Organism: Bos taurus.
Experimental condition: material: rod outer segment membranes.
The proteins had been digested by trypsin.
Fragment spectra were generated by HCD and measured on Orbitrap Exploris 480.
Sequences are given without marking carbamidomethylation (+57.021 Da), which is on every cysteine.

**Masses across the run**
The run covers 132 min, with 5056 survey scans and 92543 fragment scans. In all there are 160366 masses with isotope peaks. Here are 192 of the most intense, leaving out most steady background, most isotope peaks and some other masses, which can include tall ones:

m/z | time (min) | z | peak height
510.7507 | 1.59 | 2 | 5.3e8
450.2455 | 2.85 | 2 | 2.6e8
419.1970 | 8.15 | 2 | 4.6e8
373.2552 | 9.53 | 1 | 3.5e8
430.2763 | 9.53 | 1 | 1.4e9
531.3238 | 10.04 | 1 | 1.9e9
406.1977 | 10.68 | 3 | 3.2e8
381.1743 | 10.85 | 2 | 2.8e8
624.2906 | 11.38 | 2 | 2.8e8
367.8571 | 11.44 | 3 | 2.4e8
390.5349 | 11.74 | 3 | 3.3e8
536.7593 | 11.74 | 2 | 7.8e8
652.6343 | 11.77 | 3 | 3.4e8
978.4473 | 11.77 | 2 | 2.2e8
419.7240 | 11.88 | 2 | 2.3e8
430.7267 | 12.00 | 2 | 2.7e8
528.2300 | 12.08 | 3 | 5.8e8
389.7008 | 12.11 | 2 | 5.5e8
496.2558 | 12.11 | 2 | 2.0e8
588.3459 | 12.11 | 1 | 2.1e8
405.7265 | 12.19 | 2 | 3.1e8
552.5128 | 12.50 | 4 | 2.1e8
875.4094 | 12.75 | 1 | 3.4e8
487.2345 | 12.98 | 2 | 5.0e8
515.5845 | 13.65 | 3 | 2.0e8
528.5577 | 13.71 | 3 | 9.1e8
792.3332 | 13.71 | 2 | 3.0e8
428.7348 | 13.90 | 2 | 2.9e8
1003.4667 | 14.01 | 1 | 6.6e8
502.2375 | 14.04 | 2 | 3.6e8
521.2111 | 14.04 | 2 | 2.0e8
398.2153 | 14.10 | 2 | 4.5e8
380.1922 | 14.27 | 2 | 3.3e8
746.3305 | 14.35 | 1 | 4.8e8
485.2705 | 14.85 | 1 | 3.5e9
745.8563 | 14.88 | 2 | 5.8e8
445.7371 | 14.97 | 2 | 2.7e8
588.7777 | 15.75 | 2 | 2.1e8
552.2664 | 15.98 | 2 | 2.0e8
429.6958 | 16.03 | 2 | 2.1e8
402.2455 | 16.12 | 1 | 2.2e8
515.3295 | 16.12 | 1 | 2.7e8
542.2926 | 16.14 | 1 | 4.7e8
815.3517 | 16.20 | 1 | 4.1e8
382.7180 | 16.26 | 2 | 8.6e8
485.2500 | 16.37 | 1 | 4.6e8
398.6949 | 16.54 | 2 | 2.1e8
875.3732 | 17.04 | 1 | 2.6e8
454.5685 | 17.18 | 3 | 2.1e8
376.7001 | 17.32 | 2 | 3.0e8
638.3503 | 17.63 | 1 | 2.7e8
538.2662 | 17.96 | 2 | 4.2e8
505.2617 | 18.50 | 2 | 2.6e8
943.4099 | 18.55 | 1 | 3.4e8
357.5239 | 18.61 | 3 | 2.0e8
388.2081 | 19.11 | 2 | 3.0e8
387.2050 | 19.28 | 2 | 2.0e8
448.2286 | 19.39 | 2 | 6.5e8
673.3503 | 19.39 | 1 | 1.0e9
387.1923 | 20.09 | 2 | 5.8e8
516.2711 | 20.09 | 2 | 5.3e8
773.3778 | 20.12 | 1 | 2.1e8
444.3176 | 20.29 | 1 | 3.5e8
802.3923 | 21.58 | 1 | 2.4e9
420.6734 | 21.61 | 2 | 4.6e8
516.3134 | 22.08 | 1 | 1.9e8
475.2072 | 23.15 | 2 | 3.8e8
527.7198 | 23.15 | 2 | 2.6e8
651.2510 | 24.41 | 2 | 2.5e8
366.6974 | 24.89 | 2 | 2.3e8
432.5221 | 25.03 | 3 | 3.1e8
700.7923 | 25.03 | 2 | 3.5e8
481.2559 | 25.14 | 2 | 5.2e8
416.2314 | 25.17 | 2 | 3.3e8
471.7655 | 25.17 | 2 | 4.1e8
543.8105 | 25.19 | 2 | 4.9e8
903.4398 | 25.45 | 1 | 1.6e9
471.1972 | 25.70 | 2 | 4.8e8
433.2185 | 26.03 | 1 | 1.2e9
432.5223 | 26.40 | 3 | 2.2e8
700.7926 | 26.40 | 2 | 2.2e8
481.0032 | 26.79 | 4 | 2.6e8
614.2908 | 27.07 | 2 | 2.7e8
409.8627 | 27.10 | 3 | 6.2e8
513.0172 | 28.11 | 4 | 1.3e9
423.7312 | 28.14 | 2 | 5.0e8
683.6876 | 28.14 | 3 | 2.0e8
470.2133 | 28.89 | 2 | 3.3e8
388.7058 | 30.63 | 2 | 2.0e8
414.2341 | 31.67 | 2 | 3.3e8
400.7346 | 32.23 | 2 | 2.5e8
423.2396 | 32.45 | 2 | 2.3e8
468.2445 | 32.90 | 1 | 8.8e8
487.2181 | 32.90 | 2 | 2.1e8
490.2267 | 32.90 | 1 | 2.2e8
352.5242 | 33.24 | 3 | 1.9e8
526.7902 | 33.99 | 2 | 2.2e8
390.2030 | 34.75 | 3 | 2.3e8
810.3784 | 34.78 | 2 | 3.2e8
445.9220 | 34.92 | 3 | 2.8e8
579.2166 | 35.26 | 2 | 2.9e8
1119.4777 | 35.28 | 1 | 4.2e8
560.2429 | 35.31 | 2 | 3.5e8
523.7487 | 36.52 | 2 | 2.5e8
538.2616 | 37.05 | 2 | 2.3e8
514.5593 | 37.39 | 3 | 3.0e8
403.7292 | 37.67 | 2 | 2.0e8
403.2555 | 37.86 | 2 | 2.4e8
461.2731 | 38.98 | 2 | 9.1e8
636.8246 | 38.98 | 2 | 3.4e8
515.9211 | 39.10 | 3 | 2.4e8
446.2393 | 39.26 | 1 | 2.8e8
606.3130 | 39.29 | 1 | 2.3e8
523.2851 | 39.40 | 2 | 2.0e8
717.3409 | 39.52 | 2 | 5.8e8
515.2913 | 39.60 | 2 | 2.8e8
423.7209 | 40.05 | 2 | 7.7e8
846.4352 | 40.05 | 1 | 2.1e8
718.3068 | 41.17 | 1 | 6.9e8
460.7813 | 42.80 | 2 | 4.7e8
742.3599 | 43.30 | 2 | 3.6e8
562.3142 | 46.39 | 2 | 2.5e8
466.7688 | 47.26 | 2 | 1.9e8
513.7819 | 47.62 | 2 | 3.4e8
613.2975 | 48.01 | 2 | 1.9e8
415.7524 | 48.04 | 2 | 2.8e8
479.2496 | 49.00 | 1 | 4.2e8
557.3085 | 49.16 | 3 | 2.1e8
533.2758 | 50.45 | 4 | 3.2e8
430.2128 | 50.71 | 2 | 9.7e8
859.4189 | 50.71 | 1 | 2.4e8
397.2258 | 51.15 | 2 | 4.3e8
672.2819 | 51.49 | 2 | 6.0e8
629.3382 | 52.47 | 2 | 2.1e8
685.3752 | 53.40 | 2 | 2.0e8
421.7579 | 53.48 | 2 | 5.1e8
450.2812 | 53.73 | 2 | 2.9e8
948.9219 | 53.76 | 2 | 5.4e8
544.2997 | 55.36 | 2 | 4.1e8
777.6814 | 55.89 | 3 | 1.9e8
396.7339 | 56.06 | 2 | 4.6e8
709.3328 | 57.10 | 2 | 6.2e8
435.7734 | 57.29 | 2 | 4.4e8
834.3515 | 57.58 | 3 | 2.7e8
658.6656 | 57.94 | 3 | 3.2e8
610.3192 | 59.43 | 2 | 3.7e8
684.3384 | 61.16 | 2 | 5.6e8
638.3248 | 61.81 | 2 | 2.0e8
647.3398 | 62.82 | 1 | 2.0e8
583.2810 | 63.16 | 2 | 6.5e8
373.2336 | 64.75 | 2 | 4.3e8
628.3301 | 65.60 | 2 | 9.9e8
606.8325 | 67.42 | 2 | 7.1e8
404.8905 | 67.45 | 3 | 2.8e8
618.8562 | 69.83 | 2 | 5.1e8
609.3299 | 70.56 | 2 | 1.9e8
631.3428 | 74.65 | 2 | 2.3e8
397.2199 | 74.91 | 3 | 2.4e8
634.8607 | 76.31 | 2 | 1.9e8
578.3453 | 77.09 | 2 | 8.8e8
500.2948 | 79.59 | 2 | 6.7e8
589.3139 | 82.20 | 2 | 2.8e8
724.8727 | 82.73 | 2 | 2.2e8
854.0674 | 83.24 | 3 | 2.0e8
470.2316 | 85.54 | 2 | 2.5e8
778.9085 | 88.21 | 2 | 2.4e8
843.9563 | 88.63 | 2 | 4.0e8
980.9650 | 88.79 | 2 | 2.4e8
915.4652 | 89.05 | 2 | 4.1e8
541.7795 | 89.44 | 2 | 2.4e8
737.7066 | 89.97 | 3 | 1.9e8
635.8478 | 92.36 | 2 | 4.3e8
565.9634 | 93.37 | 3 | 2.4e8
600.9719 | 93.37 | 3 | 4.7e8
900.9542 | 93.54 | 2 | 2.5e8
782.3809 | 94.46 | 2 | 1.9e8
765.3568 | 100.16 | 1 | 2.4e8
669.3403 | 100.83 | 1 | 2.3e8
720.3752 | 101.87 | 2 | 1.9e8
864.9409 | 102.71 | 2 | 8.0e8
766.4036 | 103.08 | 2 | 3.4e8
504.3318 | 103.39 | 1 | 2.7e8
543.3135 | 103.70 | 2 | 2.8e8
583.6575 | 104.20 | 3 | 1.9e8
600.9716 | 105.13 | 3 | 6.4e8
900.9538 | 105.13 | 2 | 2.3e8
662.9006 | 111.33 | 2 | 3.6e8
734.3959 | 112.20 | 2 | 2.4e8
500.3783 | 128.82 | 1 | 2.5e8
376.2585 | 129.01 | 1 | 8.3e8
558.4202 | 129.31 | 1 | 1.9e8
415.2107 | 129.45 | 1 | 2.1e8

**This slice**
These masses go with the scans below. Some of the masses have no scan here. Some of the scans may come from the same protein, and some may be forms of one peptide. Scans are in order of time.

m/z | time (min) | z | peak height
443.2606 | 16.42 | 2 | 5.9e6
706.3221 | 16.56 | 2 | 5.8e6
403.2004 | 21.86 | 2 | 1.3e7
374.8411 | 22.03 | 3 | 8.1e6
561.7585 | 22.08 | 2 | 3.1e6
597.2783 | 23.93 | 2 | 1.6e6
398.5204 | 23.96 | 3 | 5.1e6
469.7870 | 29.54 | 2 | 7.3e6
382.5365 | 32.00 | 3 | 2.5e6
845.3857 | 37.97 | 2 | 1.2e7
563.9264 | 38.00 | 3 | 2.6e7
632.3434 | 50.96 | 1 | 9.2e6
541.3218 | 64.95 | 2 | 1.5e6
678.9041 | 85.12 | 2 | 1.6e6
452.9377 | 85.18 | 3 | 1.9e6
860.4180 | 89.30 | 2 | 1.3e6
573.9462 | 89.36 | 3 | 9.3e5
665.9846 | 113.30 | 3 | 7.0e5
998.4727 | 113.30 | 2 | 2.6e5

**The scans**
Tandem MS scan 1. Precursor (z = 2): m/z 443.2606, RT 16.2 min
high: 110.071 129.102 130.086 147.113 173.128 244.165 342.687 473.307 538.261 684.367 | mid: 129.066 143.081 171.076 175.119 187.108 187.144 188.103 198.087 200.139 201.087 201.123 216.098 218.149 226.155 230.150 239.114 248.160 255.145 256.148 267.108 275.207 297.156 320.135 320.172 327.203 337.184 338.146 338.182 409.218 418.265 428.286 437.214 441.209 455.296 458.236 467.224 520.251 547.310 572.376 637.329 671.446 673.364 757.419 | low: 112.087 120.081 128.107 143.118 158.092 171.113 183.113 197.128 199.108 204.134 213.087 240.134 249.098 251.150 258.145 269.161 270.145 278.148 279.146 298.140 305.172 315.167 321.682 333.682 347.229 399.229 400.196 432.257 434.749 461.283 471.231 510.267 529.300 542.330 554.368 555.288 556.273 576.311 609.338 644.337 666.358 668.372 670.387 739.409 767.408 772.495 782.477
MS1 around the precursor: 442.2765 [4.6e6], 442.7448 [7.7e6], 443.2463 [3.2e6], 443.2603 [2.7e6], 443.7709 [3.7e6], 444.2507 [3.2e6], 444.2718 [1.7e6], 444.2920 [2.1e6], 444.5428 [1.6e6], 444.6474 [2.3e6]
Matched peaks: 147.113 is y1+ +K | 218.149 is y2+ +A | 428.286 is y4+ +PL | 542.330 is y5+ +N | 670.387 is y6+ +Q | 757.419 is y7+ +S | 458.236 is b4+ | 555.288 is b5+ +P | 278.148 is b5++ | 668.372 is b6+ +L | 739.409 is b7+ +A | 129.102 is y1-H2O+ | 130.086 is y1-NH3+ | 200.139 is y2-H2O+ | 201.123 is y2-NH3+ | 199.108 is b2-NH3+ | 441.209 is b4-NH3+ | 538.261 is b5-NH3+ | 434.749 is precursor-NH3++
Leading candidate: KSQNPLAK
Certainty: high, 99%
Other contenders: none
Source protein: Rod cGMP-specific 3',5'-cyclic phosphodiesterase subunit beta (PDE6B, P23439) (or a close relative)

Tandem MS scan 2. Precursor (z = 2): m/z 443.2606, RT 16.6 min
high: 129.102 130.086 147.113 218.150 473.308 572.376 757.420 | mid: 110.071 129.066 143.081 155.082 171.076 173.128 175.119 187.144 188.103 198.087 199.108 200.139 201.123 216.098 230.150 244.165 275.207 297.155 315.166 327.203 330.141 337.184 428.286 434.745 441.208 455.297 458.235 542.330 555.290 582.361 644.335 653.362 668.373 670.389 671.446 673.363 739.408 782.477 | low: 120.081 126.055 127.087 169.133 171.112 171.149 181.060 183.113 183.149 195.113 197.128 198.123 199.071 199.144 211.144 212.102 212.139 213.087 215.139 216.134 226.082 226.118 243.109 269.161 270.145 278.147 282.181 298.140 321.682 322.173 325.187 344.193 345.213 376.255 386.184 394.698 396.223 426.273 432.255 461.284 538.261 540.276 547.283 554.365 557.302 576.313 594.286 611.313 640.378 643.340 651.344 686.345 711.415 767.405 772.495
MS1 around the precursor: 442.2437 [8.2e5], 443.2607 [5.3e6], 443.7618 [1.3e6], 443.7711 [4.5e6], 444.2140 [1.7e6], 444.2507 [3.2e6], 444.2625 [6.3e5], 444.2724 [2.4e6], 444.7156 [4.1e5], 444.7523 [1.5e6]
Same precursor as scan 1 and at about the same time. The peaks in common include that scan's b6+, b7+, y1+, y2+, y4+, y5+, y6+ and y7+.
Matched peaks: 147.113 is y1+ +K | 218.150 is y2+ +A | 428.286 is y4+ +PL | 542.330 is y5+ +N | 670.389 is y6+ +Q | 757.420 is y7+ +S | 216.134 is b2+ +KS | 344.193 is b3+ +Q | 458.235 is b4+ +N | 555.290 is b5+ +P | 278.147 is b5++ | 668.373 is b6+ +L | 739.408 is b7+ +A | 129.102 is y1-H2O+ | 130.086 is y1-NH3+ | 200.139 is y2-H2O+ | 201.123 is y2-NH3+ | 653.362 is y6-NH3+ | 198.123 is b2-H2O+ | 199.108 is b2-NH3+ | 441.208 is b4-NH3+ | 538.261 is b5-NH3+ | 651.344 is b6-NH3+ | 640.378 is a6+ | 711.415 is a7+ | 434.745 is precursor-NH3++ | 282.181 is int(PLA) | 325.187 is int(NPL) | 330.141 is int(SQN) | 396.223 is int(NPLA)
Leading candidate: KSQNPLAK
Certainty: high, 99%
Other contenders: none
Source protein: Rod cGMP-specific 3',5'-cyclic phosphodiesterase subunit beta (PDE6B, P23439) (or a close relative)

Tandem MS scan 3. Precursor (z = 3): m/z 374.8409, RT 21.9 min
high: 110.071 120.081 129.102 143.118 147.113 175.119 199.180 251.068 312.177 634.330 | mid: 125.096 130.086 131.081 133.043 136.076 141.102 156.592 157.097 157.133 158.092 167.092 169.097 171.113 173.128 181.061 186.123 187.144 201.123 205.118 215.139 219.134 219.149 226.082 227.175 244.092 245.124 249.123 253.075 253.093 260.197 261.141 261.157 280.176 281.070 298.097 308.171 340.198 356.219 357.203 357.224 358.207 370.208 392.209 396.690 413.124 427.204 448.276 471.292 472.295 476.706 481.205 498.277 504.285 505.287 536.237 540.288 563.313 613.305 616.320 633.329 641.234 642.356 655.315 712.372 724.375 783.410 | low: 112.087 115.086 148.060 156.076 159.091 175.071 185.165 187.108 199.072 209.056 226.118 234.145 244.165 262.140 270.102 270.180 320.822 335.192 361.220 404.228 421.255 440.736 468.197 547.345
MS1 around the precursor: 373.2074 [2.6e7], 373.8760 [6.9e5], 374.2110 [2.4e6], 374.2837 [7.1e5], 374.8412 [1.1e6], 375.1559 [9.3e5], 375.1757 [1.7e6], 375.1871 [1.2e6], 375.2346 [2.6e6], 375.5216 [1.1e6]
Matched peaks: 175.119 is y1+ +R | 312.177 is y2+ +H | 156.592 is y2++ | 427.204 is y3+ +D | 540.288 is y4+ +I | 655.315 is y5+ +D | 396.690 is y6++ +H | 476.706 is y7++ +C | 171.113 is b2+ +GL | 468.197 is b4+ +CH | 158.092 is y1-NH3+ | 143.118 is a2+ | 413.124 is int(CHD) | 481.205 is int(HDID) | 110.071 is immonium H | 112.087 is immonium R-NH3 | 133.043 is immonium C(cam)
Leading candidate: GLCHDIDHR
Certainty: high, 99%
Other contenders: none
Source protein: Rod cGMP-specific 3',5'-cyclic phosphodiesterase subunit beta (PDE6B, P23439)

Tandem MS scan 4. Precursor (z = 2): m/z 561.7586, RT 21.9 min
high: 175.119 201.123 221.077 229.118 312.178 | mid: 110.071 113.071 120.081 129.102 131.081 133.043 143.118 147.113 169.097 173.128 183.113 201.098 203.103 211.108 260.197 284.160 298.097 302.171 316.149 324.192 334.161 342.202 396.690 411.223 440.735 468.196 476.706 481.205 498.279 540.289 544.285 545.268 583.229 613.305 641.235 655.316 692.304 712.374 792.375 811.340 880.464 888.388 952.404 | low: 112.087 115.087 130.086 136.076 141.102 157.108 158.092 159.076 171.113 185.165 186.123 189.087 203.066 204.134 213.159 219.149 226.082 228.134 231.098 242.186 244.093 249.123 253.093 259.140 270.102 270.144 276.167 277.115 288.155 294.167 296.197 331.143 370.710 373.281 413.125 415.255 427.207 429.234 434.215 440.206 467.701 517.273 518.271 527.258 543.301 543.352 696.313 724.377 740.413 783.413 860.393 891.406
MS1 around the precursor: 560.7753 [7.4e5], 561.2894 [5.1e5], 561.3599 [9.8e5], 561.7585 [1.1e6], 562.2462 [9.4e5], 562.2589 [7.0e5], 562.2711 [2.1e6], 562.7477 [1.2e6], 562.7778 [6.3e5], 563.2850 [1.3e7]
Same neutral mass as scan 3, at another charge and at about the same time. Recurring here: that scan's b2+, y1+, y2+, y3+, y4+, y5+, y6++ and y7++.
Matched peaks: 175.119 is y1+ +R | 312.178 is y2+ +H | 427.207 is y3+ +D | 540.289 is y4+ +I | 655.316 is y5+ +D | 792.375 is y6+ +H | 396.690 is y6++ | 952.404 is y7+ +C | 476.706 is y7++ | 171.113 is b2+ +GL | 331.143 is b3+ +C | 583.229 is b5+ +HD | 696.313 is b6+ +I | 811.340 is b7+ +D | 157.108 is y1-H2O+ | 158.092 is y1-NH3+ | 294.167 is y2-H2O+ | 467.701 is y7-H2O++ | 143.118 is a2+ | 413.125 is int(CHD) | 481.205 is int(HDID) | 110.071 is immonium H | 112.087 is immonium R-NH3 | 133.043 is immonium C(cam)
Leading candidate: GLCHDIDHR
Certainty: high, 99%
Other contenders: none
Source protein: Rod cGMP-specific 3',5'-cyclic phosphodiesterase subunit beta (PDE6B, P23439)

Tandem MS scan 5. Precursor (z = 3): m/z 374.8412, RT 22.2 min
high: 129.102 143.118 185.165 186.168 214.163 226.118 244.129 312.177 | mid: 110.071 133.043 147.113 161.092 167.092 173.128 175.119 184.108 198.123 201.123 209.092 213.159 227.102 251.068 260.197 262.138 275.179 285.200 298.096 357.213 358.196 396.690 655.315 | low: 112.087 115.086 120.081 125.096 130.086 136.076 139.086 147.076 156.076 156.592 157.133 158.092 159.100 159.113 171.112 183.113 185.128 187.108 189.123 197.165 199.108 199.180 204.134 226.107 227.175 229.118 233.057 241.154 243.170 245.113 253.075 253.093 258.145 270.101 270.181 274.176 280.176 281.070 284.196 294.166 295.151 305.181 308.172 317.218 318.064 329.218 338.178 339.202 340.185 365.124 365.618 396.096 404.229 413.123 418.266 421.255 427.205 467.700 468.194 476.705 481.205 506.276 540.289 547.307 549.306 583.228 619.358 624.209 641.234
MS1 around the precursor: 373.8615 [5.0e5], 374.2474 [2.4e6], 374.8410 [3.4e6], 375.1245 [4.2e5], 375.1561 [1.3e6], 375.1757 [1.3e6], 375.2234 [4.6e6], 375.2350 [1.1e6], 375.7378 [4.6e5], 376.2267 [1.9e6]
The same neutral mass as scan 4, at another charge and at about the same time. Recurring here: that scan's b5+, y1+, y2+, y3+, y4+, y5+, y6++ and y7++.
Matched peaks: 175.119 is y1+ +R | 312.177 is y2+ +H | 156.592 is y2++ | 427.205 is y3+ +D | 540.289 is y4+ +I | 655.315 is y5+ +D | 396.690 is y6++ +H | 476.705 is y7++ +C | 171.112 is b2+ +GL | 583.228 is b5+ +CHD | 158.092 is y1-NH3+ | 294.166 is y2-H2O+ | 295.151 is y2-NH3+ | 467.700 is y7-H2O++ | 143.118 is a2+ | 110.071 is immonium H | 112.087 is immonium R-NH3 | 133.043 is immonium C(cam)
Leading candidate: GLCHDIDHR
Certainty: fairly high, 95%
Other contenders: none
Source protein: Rod cGMP-specific 3',5'-cyclic phosphodiesterase subunit beta (PDE6B, P23439)

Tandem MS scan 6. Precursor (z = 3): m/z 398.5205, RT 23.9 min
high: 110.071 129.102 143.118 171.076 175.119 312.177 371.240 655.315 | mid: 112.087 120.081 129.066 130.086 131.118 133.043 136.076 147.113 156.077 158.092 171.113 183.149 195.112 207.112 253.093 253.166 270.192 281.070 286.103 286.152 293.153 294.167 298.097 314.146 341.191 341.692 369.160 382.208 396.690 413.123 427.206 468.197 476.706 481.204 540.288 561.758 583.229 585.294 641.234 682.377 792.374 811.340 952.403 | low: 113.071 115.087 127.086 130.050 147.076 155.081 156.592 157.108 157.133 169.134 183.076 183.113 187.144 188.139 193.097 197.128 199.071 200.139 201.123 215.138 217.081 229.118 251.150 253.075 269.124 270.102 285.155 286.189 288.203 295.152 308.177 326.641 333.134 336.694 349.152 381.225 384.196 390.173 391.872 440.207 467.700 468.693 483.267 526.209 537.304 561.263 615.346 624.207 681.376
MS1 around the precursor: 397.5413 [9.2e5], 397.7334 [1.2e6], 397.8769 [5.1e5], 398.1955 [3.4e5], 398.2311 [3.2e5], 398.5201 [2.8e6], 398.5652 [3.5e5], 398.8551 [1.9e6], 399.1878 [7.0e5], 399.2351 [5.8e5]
Compared with scan 4, this peptide measures about 71.04 Da heavier. Recurring here: scan 4's y2+, y3+, y4+, y5+, y6+, y6++, y7+ and y7++.
Matched peaks: 175.119 is y1+ +R | 312.177 is y2+ +H | 156.592 is y2++ | 427.206 is y3+ +D | 540.288 is y4+ +I | 655.315 is y5+ +D | 792.374 is y6+ +H | 396.690 is y6++ | 952.403 is y7+ +C | 476.706 is y7++ | 561.758 is y9++ +GL | 129.066 is b2+ +AG | 157.108 is y1-H2O+ | 158.092 is y1-NH3+ | 294.167 is y2-H2O+ | 295.152 is y2-NH3+ | 467.700 is y7-H2O++ | 468.197 is y7-NH3++ | 413.123 is int(CHD) | 481.204 is int(HDID) | 526.209 is int(LCHD) | 110.071 is immonium H | 112.087 is immonium R-NH3 | 133.043 is immonium C(cam)
Leading candidate: AGLCHDIDHR
Certainty: high, 99%
Other contenders: none
Source protein: Rod cGMP-specific 3',5'-cyclic phosphodiesterase subunit beta (PDE6B, P23439)

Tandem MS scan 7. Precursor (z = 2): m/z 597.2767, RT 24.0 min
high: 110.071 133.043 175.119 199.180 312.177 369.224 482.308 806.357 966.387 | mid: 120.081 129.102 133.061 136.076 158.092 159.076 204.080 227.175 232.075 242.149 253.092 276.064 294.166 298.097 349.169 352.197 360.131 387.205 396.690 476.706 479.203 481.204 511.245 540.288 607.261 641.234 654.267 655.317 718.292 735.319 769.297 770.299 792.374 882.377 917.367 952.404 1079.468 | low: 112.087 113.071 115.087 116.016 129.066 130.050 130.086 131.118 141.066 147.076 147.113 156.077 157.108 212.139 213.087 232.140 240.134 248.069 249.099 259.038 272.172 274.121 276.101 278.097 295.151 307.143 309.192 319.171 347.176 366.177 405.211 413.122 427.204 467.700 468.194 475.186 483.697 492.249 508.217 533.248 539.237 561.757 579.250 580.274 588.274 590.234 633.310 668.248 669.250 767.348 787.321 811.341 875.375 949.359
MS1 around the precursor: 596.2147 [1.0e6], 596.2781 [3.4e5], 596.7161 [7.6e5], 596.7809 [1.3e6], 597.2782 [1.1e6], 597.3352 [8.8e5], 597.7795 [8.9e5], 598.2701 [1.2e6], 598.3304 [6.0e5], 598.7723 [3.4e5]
Same neutral mass as scan 6, in a different charge state and at about the same time. The peaks in common include that scan's y3+, y4+, y5+, y6+, y6++, y7+, y7++ and y9++.
Matched peaks: 175.119 is y1+ +R | 312.177 is y2+ +H | 427.204 is y3+ +D | 540.288 is y4+ +I | 655.317 is y5+ +D | 792.374 is y6+ +H | 396.690 is y6++ | 952.404 is y7+ +C | 476.706 is y7++ | 533.248 is y8++ +L | 561.757 is y9++ +G | 129.066 is b2+ +AG | 242.149 is b3+ +L | 539.237 is b5+ +CH | 654.267 is b6+ +D | 767.348 is b7+ +I | 882.377 is b8+ +D | 157.108 is y1-H2O+ | 158.092 is y1-NH3+ | 294.166 is y2-H2O+ | 295.151 is y2-NH3+ | 467.700 is y7-H2O++ | 468.194 is y7-NH3++ | 511.245 is a5+ | 588.274 is precursor-H2O++ | 366.177 is int(HDI) | 413.122 is int(CHD) | 481.204 is int(HDID) | 110.071 is immonium H | 112.087 is immonium R-NH3 | 133.043 is immonium C(cam)
Leading candidate: AGLCHDIDHR
Certainty: high, 99%
Other contenders: none
Source protein: Rod cGMP-specific 3',5'-cyclic phosphodiesterase subunit beta (PDE6B, P23439)

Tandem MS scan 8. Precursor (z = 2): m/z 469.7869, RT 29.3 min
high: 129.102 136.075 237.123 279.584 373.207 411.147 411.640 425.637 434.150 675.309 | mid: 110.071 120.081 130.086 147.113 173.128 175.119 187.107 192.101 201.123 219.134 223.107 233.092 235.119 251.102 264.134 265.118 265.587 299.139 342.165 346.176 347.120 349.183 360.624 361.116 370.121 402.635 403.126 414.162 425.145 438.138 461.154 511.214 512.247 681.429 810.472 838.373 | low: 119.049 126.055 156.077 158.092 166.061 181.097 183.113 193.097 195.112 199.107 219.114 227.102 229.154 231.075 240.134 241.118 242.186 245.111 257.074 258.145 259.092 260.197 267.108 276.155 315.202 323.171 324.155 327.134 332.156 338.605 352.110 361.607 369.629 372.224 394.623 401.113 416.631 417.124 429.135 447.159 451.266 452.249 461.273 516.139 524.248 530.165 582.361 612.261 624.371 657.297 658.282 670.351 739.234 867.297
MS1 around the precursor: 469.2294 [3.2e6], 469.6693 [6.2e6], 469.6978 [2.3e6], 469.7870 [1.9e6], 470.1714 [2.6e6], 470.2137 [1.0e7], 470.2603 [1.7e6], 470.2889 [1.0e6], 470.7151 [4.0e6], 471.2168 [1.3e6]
Matched peaks: 147.113 is y1+ +K | 315.202 is y3+ +PA | 372.224 is y4+ +G | 582.361 is y6+ +LP | 681.429 is y7+ +V | 810.472 is y8+ +E | 258.145 is b2+ +KE | 624.371 is b6+ | 129.102 is y1-H2O+ | 130.086 is y1-NH3+ | 201.123 is y2-NH3+ | 452.249 is y5-NH3+ | 240.134 is b2-H2O+ | 241.118 is b2-NH3+ | 461.273 is precursor-NH3++
Leading candidate: KEVLPGPAK
Certainty: fairly high, 85%
Other contenders: something unlisted (very low, 15%)
Source protein: Rod cGMP-specific 3',5'-cyclic phosphodiesterase subunit beta (PDE6B, P23439)

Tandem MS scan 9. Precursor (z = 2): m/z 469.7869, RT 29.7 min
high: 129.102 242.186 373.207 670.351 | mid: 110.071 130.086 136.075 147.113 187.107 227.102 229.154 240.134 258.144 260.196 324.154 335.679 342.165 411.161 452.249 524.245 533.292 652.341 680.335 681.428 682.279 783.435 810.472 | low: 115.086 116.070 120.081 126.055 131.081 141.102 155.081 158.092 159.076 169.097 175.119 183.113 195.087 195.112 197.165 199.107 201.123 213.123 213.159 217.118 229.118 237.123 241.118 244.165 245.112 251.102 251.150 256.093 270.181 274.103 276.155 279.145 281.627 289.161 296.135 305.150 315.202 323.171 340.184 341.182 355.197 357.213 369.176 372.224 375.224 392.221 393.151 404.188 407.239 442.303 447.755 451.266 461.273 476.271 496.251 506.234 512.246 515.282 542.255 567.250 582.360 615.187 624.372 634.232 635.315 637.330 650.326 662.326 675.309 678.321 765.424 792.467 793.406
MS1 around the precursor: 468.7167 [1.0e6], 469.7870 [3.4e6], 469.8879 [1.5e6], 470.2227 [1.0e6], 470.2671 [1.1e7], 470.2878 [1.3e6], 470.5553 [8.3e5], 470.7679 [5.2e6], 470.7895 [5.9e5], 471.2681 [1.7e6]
The same precursor as scan 8 and at about the same time. Recurring here: that scan's b2+, b6+, y1+, y3+, y4+, y6+, y7+ and y8+.
Matched peaks: 147.113 is y1+ +K | 315.202 is y3+ +PA | 372.224 is y4+ +G | 582.360 is y6+ +LP | 681.428 is y7+ +V | 810.472 is y8+ +E | 258.144 is b2+ +KE | 357.213 is b3+ +V | 624.372 is b6+ +LPG | 792.467 is b8+ +PA | 129.102 is y1-H2O+ | 130.086 is y1-NH3+ | 201.123 is y2-NH3+ | 355.197 is y4-NH3+ | 452.249 is y5-NH3+ | 240.134 is b2-H2O+ | 241.118 is b2-NH3+ | 340.184 is b3-NH3+ | 461.273 is precursor-NH3++
Leading candidate: KEVLPGPAK
Certainty: high, 99%
Other contenders: none
Source protein: Rod cGMP-specific 3',5'-cyclic phosphodiesterase subunit beta (PDE6B, P23439)

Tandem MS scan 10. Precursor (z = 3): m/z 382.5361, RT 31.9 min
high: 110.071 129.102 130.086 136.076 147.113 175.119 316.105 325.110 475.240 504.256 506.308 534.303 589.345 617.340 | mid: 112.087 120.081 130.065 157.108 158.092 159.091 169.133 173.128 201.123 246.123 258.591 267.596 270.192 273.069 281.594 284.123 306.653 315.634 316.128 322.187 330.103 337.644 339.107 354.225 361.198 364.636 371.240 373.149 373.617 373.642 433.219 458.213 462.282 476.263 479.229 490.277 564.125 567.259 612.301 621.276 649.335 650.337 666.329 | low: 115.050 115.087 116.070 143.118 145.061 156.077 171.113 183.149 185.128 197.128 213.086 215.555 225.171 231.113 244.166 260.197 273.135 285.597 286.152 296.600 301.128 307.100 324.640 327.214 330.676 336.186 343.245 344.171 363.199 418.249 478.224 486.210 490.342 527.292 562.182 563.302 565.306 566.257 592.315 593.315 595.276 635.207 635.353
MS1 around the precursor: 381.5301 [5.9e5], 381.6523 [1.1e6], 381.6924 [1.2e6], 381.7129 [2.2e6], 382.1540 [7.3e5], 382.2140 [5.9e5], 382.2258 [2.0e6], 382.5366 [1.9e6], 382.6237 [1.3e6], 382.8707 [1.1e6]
Matched peaks: 175.119 is y1+ +R | 361.198 is y2+ +W | 475.240 is y3+ +N | 612.301 is y4+ +H | 306.653 is y4++ | 270.192 is b2+ +RI | 371.240 is b3+ +T | 534.303 is b4+ +Y | 336.186 is b5++ +H | 157.108 is y1-H2O+ | 158.092 is y1-NH3+ | 344.171 is y2-NH3+ | 458.213 is y3-NH3+ | 595.276 is y4-NH3+ | 343.245 is a3+ | 506.308 is a4+ | 110.071 is immonium H | 112.087 is immonium R-NH3 | 136.076 is immonium Y | 159.091 is immonium W
Leading candidate: RITYHNWR
Certainty: high, 99%
Other contenders: none
Source protein: Rod cGMP-specific 3',5'-cyclic phosphodiesterase subunit beta (PDE6B, P23439) (or a close relative)

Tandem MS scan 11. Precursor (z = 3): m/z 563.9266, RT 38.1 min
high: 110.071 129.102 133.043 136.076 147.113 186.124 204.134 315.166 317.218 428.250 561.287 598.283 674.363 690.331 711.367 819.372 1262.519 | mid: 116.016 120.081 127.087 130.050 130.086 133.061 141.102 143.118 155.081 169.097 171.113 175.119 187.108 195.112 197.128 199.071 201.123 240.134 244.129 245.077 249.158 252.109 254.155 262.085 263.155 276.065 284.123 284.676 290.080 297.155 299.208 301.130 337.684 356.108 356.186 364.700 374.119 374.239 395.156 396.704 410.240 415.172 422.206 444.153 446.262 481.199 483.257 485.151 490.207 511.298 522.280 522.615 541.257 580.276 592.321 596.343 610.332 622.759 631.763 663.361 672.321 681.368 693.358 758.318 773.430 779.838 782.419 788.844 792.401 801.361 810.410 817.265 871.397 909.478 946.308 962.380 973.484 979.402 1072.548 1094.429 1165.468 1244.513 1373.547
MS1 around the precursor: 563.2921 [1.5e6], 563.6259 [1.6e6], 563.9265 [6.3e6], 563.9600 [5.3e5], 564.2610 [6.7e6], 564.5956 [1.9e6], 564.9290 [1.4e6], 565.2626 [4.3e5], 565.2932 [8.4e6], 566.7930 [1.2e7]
Matched peaks: 147.113 is y1+ +K | 204.134 is y2+ +G | 317.218 is y3+ +L | 446.262 is y4+ +E | 561.287 is y5+ +D | 690.331 is y6+ +E | 819.372 is y7+ +E | 979.402 is y8+ +C | 490.207 is y8++ | 1094.429 is y9+ +D | 1165.468 is y10+ +A | 1262.519 is y11+ +P | 631.763 is y11++ | 788.844 is y14++ +GKE | 171.113 is b2+ +LG | 299.208 is b3+ +K | 428.250 is b4+ +E | 263.155 is b5++ +P | 596.343 is b6+ +A | 711.367 is b7+ +D | 356.186 is b7++ | 871.397 is b8+ +C | 1244.513 is b11+ +EED | 622.759 is b11++ | 1373.547 is b12+ +E | 129.102 is y1-H2O+ | 130.086 is y1-NH3+ | 186.124 is y2-H2O+ | 187.108 is y2-NH3+ | 672.321 is y6-H2O+ | 801.361 is y7-H2O+ | 962.380 is y8-NH3+ | 481.199 is y8-H2O++ | 779.838 is y14-H2O++ | 141.102 is b3-H2O++ | 410.240 is b4-H2O+ | 693.358 is b7-H2O+ | 143.118 is a2+ | 169.097 is int(PA) | 245.077 is int(ED) | 262.085 is int(CE-CO) | 276.065 is int(DC) | 284.123 is int(PAD) | 290.080 is int(CE) | 297.155 is int(GKE-H2O) | 315.166 is int(GKE) | 356.108 is int(EED-H2O) | 374.119 is int(EED) | 444.153 is int(PADC) | 133.043 is immonium C(cam)
Leading candidate: LGKEPADCEEDELGK
Certainty: high, 99%
Other contenders: none
Source protein: Rod cGMP-specific 3',5'-cyclic phosphodiesterase subunit beta (PDE6B, P23439)

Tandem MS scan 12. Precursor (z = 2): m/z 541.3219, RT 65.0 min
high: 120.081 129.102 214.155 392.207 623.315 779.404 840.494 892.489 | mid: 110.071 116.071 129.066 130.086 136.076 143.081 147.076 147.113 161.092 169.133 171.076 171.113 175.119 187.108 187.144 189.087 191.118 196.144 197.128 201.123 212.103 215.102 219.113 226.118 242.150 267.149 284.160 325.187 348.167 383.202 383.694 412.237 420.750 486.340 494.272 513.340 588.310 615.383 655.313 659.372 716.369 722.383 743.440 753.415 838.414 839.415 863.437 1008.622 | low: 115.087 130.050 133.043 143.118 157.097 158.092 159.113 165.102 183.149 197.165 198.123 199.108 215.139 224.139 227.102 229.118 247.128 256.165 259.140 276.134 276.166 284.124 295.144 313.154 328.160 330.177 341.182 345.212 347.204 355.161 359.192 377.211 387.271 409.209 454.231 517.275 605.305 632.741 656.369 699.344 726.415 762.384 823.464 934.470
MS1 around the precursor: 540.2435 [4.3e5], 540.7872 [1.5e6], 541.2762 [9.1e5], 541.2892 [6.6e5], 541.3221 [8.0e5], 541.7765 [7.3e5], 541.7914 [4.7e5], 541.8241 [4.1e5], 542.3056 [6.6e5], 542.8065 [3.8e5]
Matched peaks: 175.119 is y1+ +R | 387.271 is y3+ +LV | 486.340 is y4+ +V | 615.383 is y5+ +E | 743.440 is y6+ +Q | 840.494 is y7+ +P | 420.750 is y7++ | 242.150 is b2+ +QI | 158.092 is y1-NH3+ | 726.415 is y6-NH3+ | 823.464 is y7-NH3+ | 412.237 is y7-NH3++ | 224.139 is b2-H2O+ | 214.155 is a2+
Leading candidate: QIPQEVLVR
Certainty: high, 99%
Other contenders: none
Source protein: Rod cGMP-specific 3',5'-cyclic phosphodiesterase subunit beta (PDE6B, P23439)

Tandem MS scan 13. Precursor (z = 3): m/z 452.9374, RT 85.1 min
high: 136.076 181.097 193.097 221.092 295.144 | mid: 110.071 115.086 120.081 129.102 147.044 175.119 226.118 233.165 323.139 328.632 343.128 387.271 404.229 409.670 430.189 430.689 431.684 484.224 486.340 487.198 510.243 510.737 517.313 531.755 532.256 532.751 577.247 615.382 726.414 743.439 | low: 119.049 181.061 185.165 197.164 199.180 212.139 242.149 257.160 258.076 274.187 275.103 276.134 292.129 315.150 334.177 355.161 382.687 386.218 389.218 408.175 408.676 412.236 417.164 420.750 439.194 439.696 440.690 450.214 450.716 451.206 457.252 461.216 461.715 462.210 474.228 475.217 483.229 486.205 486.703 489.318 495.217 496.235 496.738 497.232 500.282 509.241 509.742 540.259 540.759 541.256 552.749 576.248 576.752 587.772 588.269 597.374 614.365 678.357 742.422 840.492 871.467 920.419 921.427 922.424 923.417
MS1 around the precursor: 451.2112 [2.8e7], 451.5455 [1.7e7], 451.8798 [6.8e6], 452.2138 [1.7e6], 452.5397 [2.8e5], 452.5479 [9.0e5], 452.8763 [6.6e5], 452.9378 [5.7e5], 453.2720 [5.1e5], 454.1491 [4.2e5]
Relative to scan 12, this peptide measures about 275.16 Da heavier. Recurring here: scan 12's y1+, y3+, y4+, y5+, y6+, y7+ and y7++. Shifted by that mass: scan 12's b2+ to 517.313 (b4+ here).
Matched peaks: 175.119 is y1+ +R | 274.187 is y2+ +V | 387.271 is y3+ +L | 486.340 is y4+ +V | 615.382 is y5+ +E | 743.439 is y6+ +Q | 840.492 is y7+ +P | 420.750 is y7++ | 404.229 is b3+ +KFQ | 517.313 is b4+ +I | 614.365 is b5+ +P | 742.422 is b6+ +Q | 871.467 is b7+ +E | 257.160 is y2-NH3+ | 597.374 is y5-H2O+ | 726.414 is y6-NH3+ | 412.236 is y7-NH3++ | 386.218 is b3-H2O+ | 500.282 is b4-NH3+ | 489.318 is a4+ | 120.081 is immonium F
Leading candidate: KFQIPQEVLVR
Certainty: high, 99%
Other contenders: none
Source protein: Rod cGMP-specific 3',5'-cyclic phosphodiesterase subunit beta (PDE6B, P23439)

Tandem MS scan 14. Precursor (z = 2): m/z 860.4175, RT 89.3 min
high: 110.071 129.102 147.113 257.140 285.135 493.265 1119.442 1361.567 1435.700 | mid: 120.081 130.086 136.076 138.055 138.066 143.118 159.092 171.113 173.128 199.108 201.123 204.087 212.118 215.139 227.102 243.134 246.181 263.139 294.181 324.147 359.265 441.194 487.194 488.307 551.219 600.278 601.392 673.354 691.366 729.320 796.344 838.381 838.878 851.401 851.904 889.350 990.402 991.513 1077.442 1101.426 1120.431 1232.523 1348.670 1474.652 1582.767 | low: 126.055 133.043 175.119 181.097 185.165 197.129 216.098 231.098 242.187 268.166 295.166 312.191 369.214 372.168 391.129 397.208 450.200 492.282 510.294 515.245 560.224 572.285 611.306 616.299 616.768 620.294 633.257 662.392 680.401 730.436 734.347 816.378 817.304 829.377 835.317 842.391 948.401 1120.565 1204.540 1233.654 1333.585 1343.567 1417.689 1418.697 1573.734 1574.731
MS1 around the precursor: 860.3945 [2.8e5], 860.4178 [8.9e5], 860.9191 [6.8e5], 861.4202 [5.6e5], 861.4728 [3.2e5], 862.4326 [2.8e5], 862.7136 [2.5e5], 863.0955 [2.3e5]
Matched peaks: 147.113 is y1+ +K | 246.181 is y2+ +V | 359.265 is y3+ +L | 488.307 is y4+ +E | 601.392 is y5+ +L | 730.436 is y6+ +E | 991.513 is y8+ +CT | 1120.565 is y9+ +E | 1348.670 is y11+ +DL | 1435.700 is y12+ +S | 1582.767 is y13+ +F | 285.135 is b2+ +HF | 372.168 is b3+ +S | 487.194 is b4+ +D | 600.278 is b5+ +L | 729.320 is b6+ +E | 889.350 is b7+ +C | 990.402 is b8+ +T | 1119.442 is b9+ +E | 560.224 is b9++ | 1232.523 is b10+ +L | 616.768 is b10++ | 1361.567 is b11+ +E | 1474.652 is b12+ +L | 1573.734 is b13+ +V | 129.102 is y1-H2O+ | 130.086 is y1-NH3+ | 1417.689 is y12-H2O+ | 1101.426 is b9-H2O+ | 551.219 is b9-H2O++ | 1343.567 is b11-H2O+ | 257.140 is a2+ | 572.285 is a5+ | 851.904 is precursor-NH3++ | 215.139 is int(LE-CO) | 231.098 is int(TE) | 243.134 is int(LE) | 391.129 is int(ECT) | 110.071 is immonium H | 120.081 is immonium F | 133.043 is immonium C(cam) | 1418.697 is y12-H2O+ M+1 | 1574.731 is b13+ M+1
Leading candidate: HFSDLECTELELVK
Certainty: high, 99%
Other contenders: none
Source protein: Rod cGMP-specific 3',5'-cyclic phosphodiesterase subunit beta (PDE6B, P23439)

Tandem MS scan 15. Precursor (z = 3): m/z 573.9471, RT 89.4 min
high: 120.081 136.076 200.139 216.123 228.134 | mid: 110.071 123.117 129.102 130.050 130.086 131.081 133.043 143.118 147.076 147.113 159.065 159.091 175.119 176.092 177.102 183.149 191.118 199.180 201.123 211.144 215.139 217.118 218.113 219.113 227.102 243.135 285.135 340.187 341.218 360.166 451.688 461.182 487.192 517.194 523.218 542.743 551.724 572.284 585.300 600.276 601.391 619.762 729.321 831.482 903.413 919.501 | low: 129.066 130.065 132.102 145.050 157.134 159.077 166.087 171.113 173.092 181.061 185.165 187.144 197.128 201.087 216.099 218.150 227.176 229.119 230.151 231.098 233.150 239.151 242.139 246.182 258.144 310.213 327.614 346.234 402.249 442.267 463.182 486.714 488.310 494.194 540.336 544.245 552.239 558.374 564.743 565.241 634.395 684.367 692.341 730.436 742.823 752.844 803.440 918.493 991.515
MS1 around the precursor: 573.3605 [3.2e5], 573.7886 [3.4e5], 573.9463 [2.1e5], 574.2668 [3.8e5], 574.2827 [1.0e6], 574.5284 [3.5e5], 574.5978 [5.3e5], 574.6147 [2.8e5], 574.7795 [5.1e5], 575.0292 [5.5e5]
Same neutral mass as scan 14, in a different charge state and at about the same time. Recurring here: that scan's b5+, b6+, y1+, y2+, y4+, y5+, y6+ and y8+.
Matched peaks: 147.113 is y1+ +K | 246.182 is y2+ +V | 488.310 is y4+ +EL | 601.391 is y5+ +L | 730.436 is y6+ +E | 831.482 is y7+ +T | 991.515 is y8+ +C | 285.135 is b2+ +HF | 487.192 is b4+ +SD | 600.276 is b5+ +L | 729.321 is b6+ +E | 129.102 is y1-H2O+ | 130.086 is y1-NH3+ | 572.284 is a5+ | 110.071 is immonium H | 120.081 is immonium F | 133.043 is immonium C(cam)
Leading candidate: HFSDLECTELELVK
Certainty: high, 99%
Other contenders: none
Source protein: Rod cGMP-specific 3',5'-cyclic phosphodiesterase subunit beta (PDE6B, P23439)

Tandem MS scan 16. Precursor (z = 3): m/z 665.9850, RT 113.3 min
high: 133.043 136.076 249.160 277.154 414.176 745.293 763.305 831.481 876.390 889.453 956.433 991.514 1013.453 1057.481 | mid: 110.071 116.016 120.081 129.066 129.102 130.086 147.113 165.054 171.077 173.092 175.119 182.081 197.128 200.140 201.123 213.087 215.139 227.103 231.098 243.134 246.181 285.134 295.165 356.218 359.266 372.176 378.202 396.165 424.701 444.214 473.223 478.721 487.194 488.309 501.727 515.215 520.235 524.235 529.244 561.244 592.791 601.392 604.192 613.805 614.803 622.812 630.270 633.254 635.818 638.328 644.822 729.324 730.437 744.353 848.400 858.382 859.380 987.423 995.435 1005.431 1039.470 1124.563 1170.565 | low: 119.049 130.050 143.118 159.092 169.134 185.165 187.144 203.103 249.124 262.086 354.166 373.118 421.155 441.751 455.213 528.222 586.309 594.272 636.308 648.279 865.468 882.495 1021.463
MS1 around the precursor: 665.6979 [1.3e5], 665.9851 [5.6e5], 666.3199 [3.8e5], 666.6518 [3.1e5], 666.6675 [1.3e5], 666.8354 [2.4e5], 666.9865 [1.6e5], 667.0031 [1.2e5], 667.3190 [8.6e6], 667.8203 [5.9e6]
Against scan 14, this peptide measures about 276.11 Da heavier. Shared peaks include that scan's y1+, y2+, y3+, y4+, y5+, y6+ and y8+. Moved by the same mass: scan 14's b2+ to 561.244 (b4+ here), b3+ to 648.279 (b5+ here), b4+ to 763.305 (b6+ here), b5+ to 876.390 (b7+ here), b6+ to 1005.431 (b8+ here).
Matched peaks: 147.113 is y1+ +K | 246.181 is y2+ +V | 359.266 is y3+ +L | 488.309 is y4+ +E | 601.392 is y5+ +L | 730.437 is y6+ +E | 831.481 is y7+ +T | 991.514 is y8+ +C | 414.176 is b3+ +EFH | 561.244 is b4+ +F | 648.279 is b5+ +S | 763.305 is b6+ +D | 876.390 is b7+ +L | 1005.431 is b8+ +E | 129.102 is y1-H2O+ | 130.086 is y1-NH3+ | 396.165 is b3-H2O+ | 630.270 is b5-H2O+ | 745.293 is b6-H2O+ | 858.382 is b7-H2O+ | 987.423 is b8-H2O+ | 249.124 is a2+ | 354.166 is int(ELE-H2O) | 356.218 is int(LEL) | 372.176 is int(ELE) | 473.223 is int(TELE) | 487.194 is int(HFSD) | 110.071 is immonium H | 120.081 is immonium F | 133.043 is immonium C(cam)
Leading candidate: EFHFSDLECTELELVK
Certainty: high, 99%
Other contenders: none
Source protein: Rod cGMP-specific 3',5'-cyclic phosphodiesterase subunit beta (PDE6B, P23439)

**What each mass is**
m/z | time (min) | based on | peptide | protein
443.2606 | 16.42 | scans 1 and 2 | KSQNPLAK | PDE6B (or a close relative)
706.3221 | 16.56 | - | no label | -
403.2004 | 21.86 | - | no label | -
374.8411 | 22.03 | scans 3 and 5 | GLCHDIDHR | PDE6B
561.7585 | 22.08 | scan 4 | GLCHDIDHR | PDE6B
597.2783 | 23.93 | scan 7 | AGLCHDIDHR | PDE6B
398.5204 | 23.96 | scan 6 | AGLCHDIDHR | PDE6B
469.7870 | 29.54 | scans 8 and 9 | KEVLPGPAK | PDE6B
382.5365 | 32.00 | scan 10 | RITYHNWR | PDE6B (or a close relative)
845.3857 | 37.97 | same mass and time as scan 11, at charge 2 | LGKEPADCEEDELGK | PDE6B
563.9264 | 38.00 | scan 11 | LGKEPADCEEDELGK | PDE6B
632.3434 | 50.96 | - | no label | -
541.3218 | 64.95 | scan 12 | QIPQEVLVR | PDE6B
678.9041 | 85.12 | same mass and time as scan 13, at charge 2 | KFQIPQEVLVR | PDE6B
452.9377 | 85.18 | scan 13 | KFQIPQEVLVR | PDE6B
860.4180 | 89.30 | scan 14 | HFSDLECTELELVK | PDE6B
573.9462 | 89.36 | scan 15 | HFSDLECTELELVK | PDE6B
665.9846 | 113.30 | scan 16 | EFHFSDLECTELELVK | PDE6B
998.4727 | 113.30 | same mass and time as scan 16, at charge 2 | EFHFSDLECTELELVK | PDE6B

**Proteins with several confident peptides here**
- Scans 1, 2, 3, 4, 5, 6, 7, 8, 9, 10, 11, 12, 13, 14, 15 and 16: 10 peptides of Rod cGMP-specific 3',5'-cyclic phosphodiesterase subunit beta (PDE6B, P23439). These scans cover residues 473-487, 490-498, 503-518, 532-542, 553-560, 593-602 and 611-618 of its 853 residues. 2 of the peptides could also come from a close relative.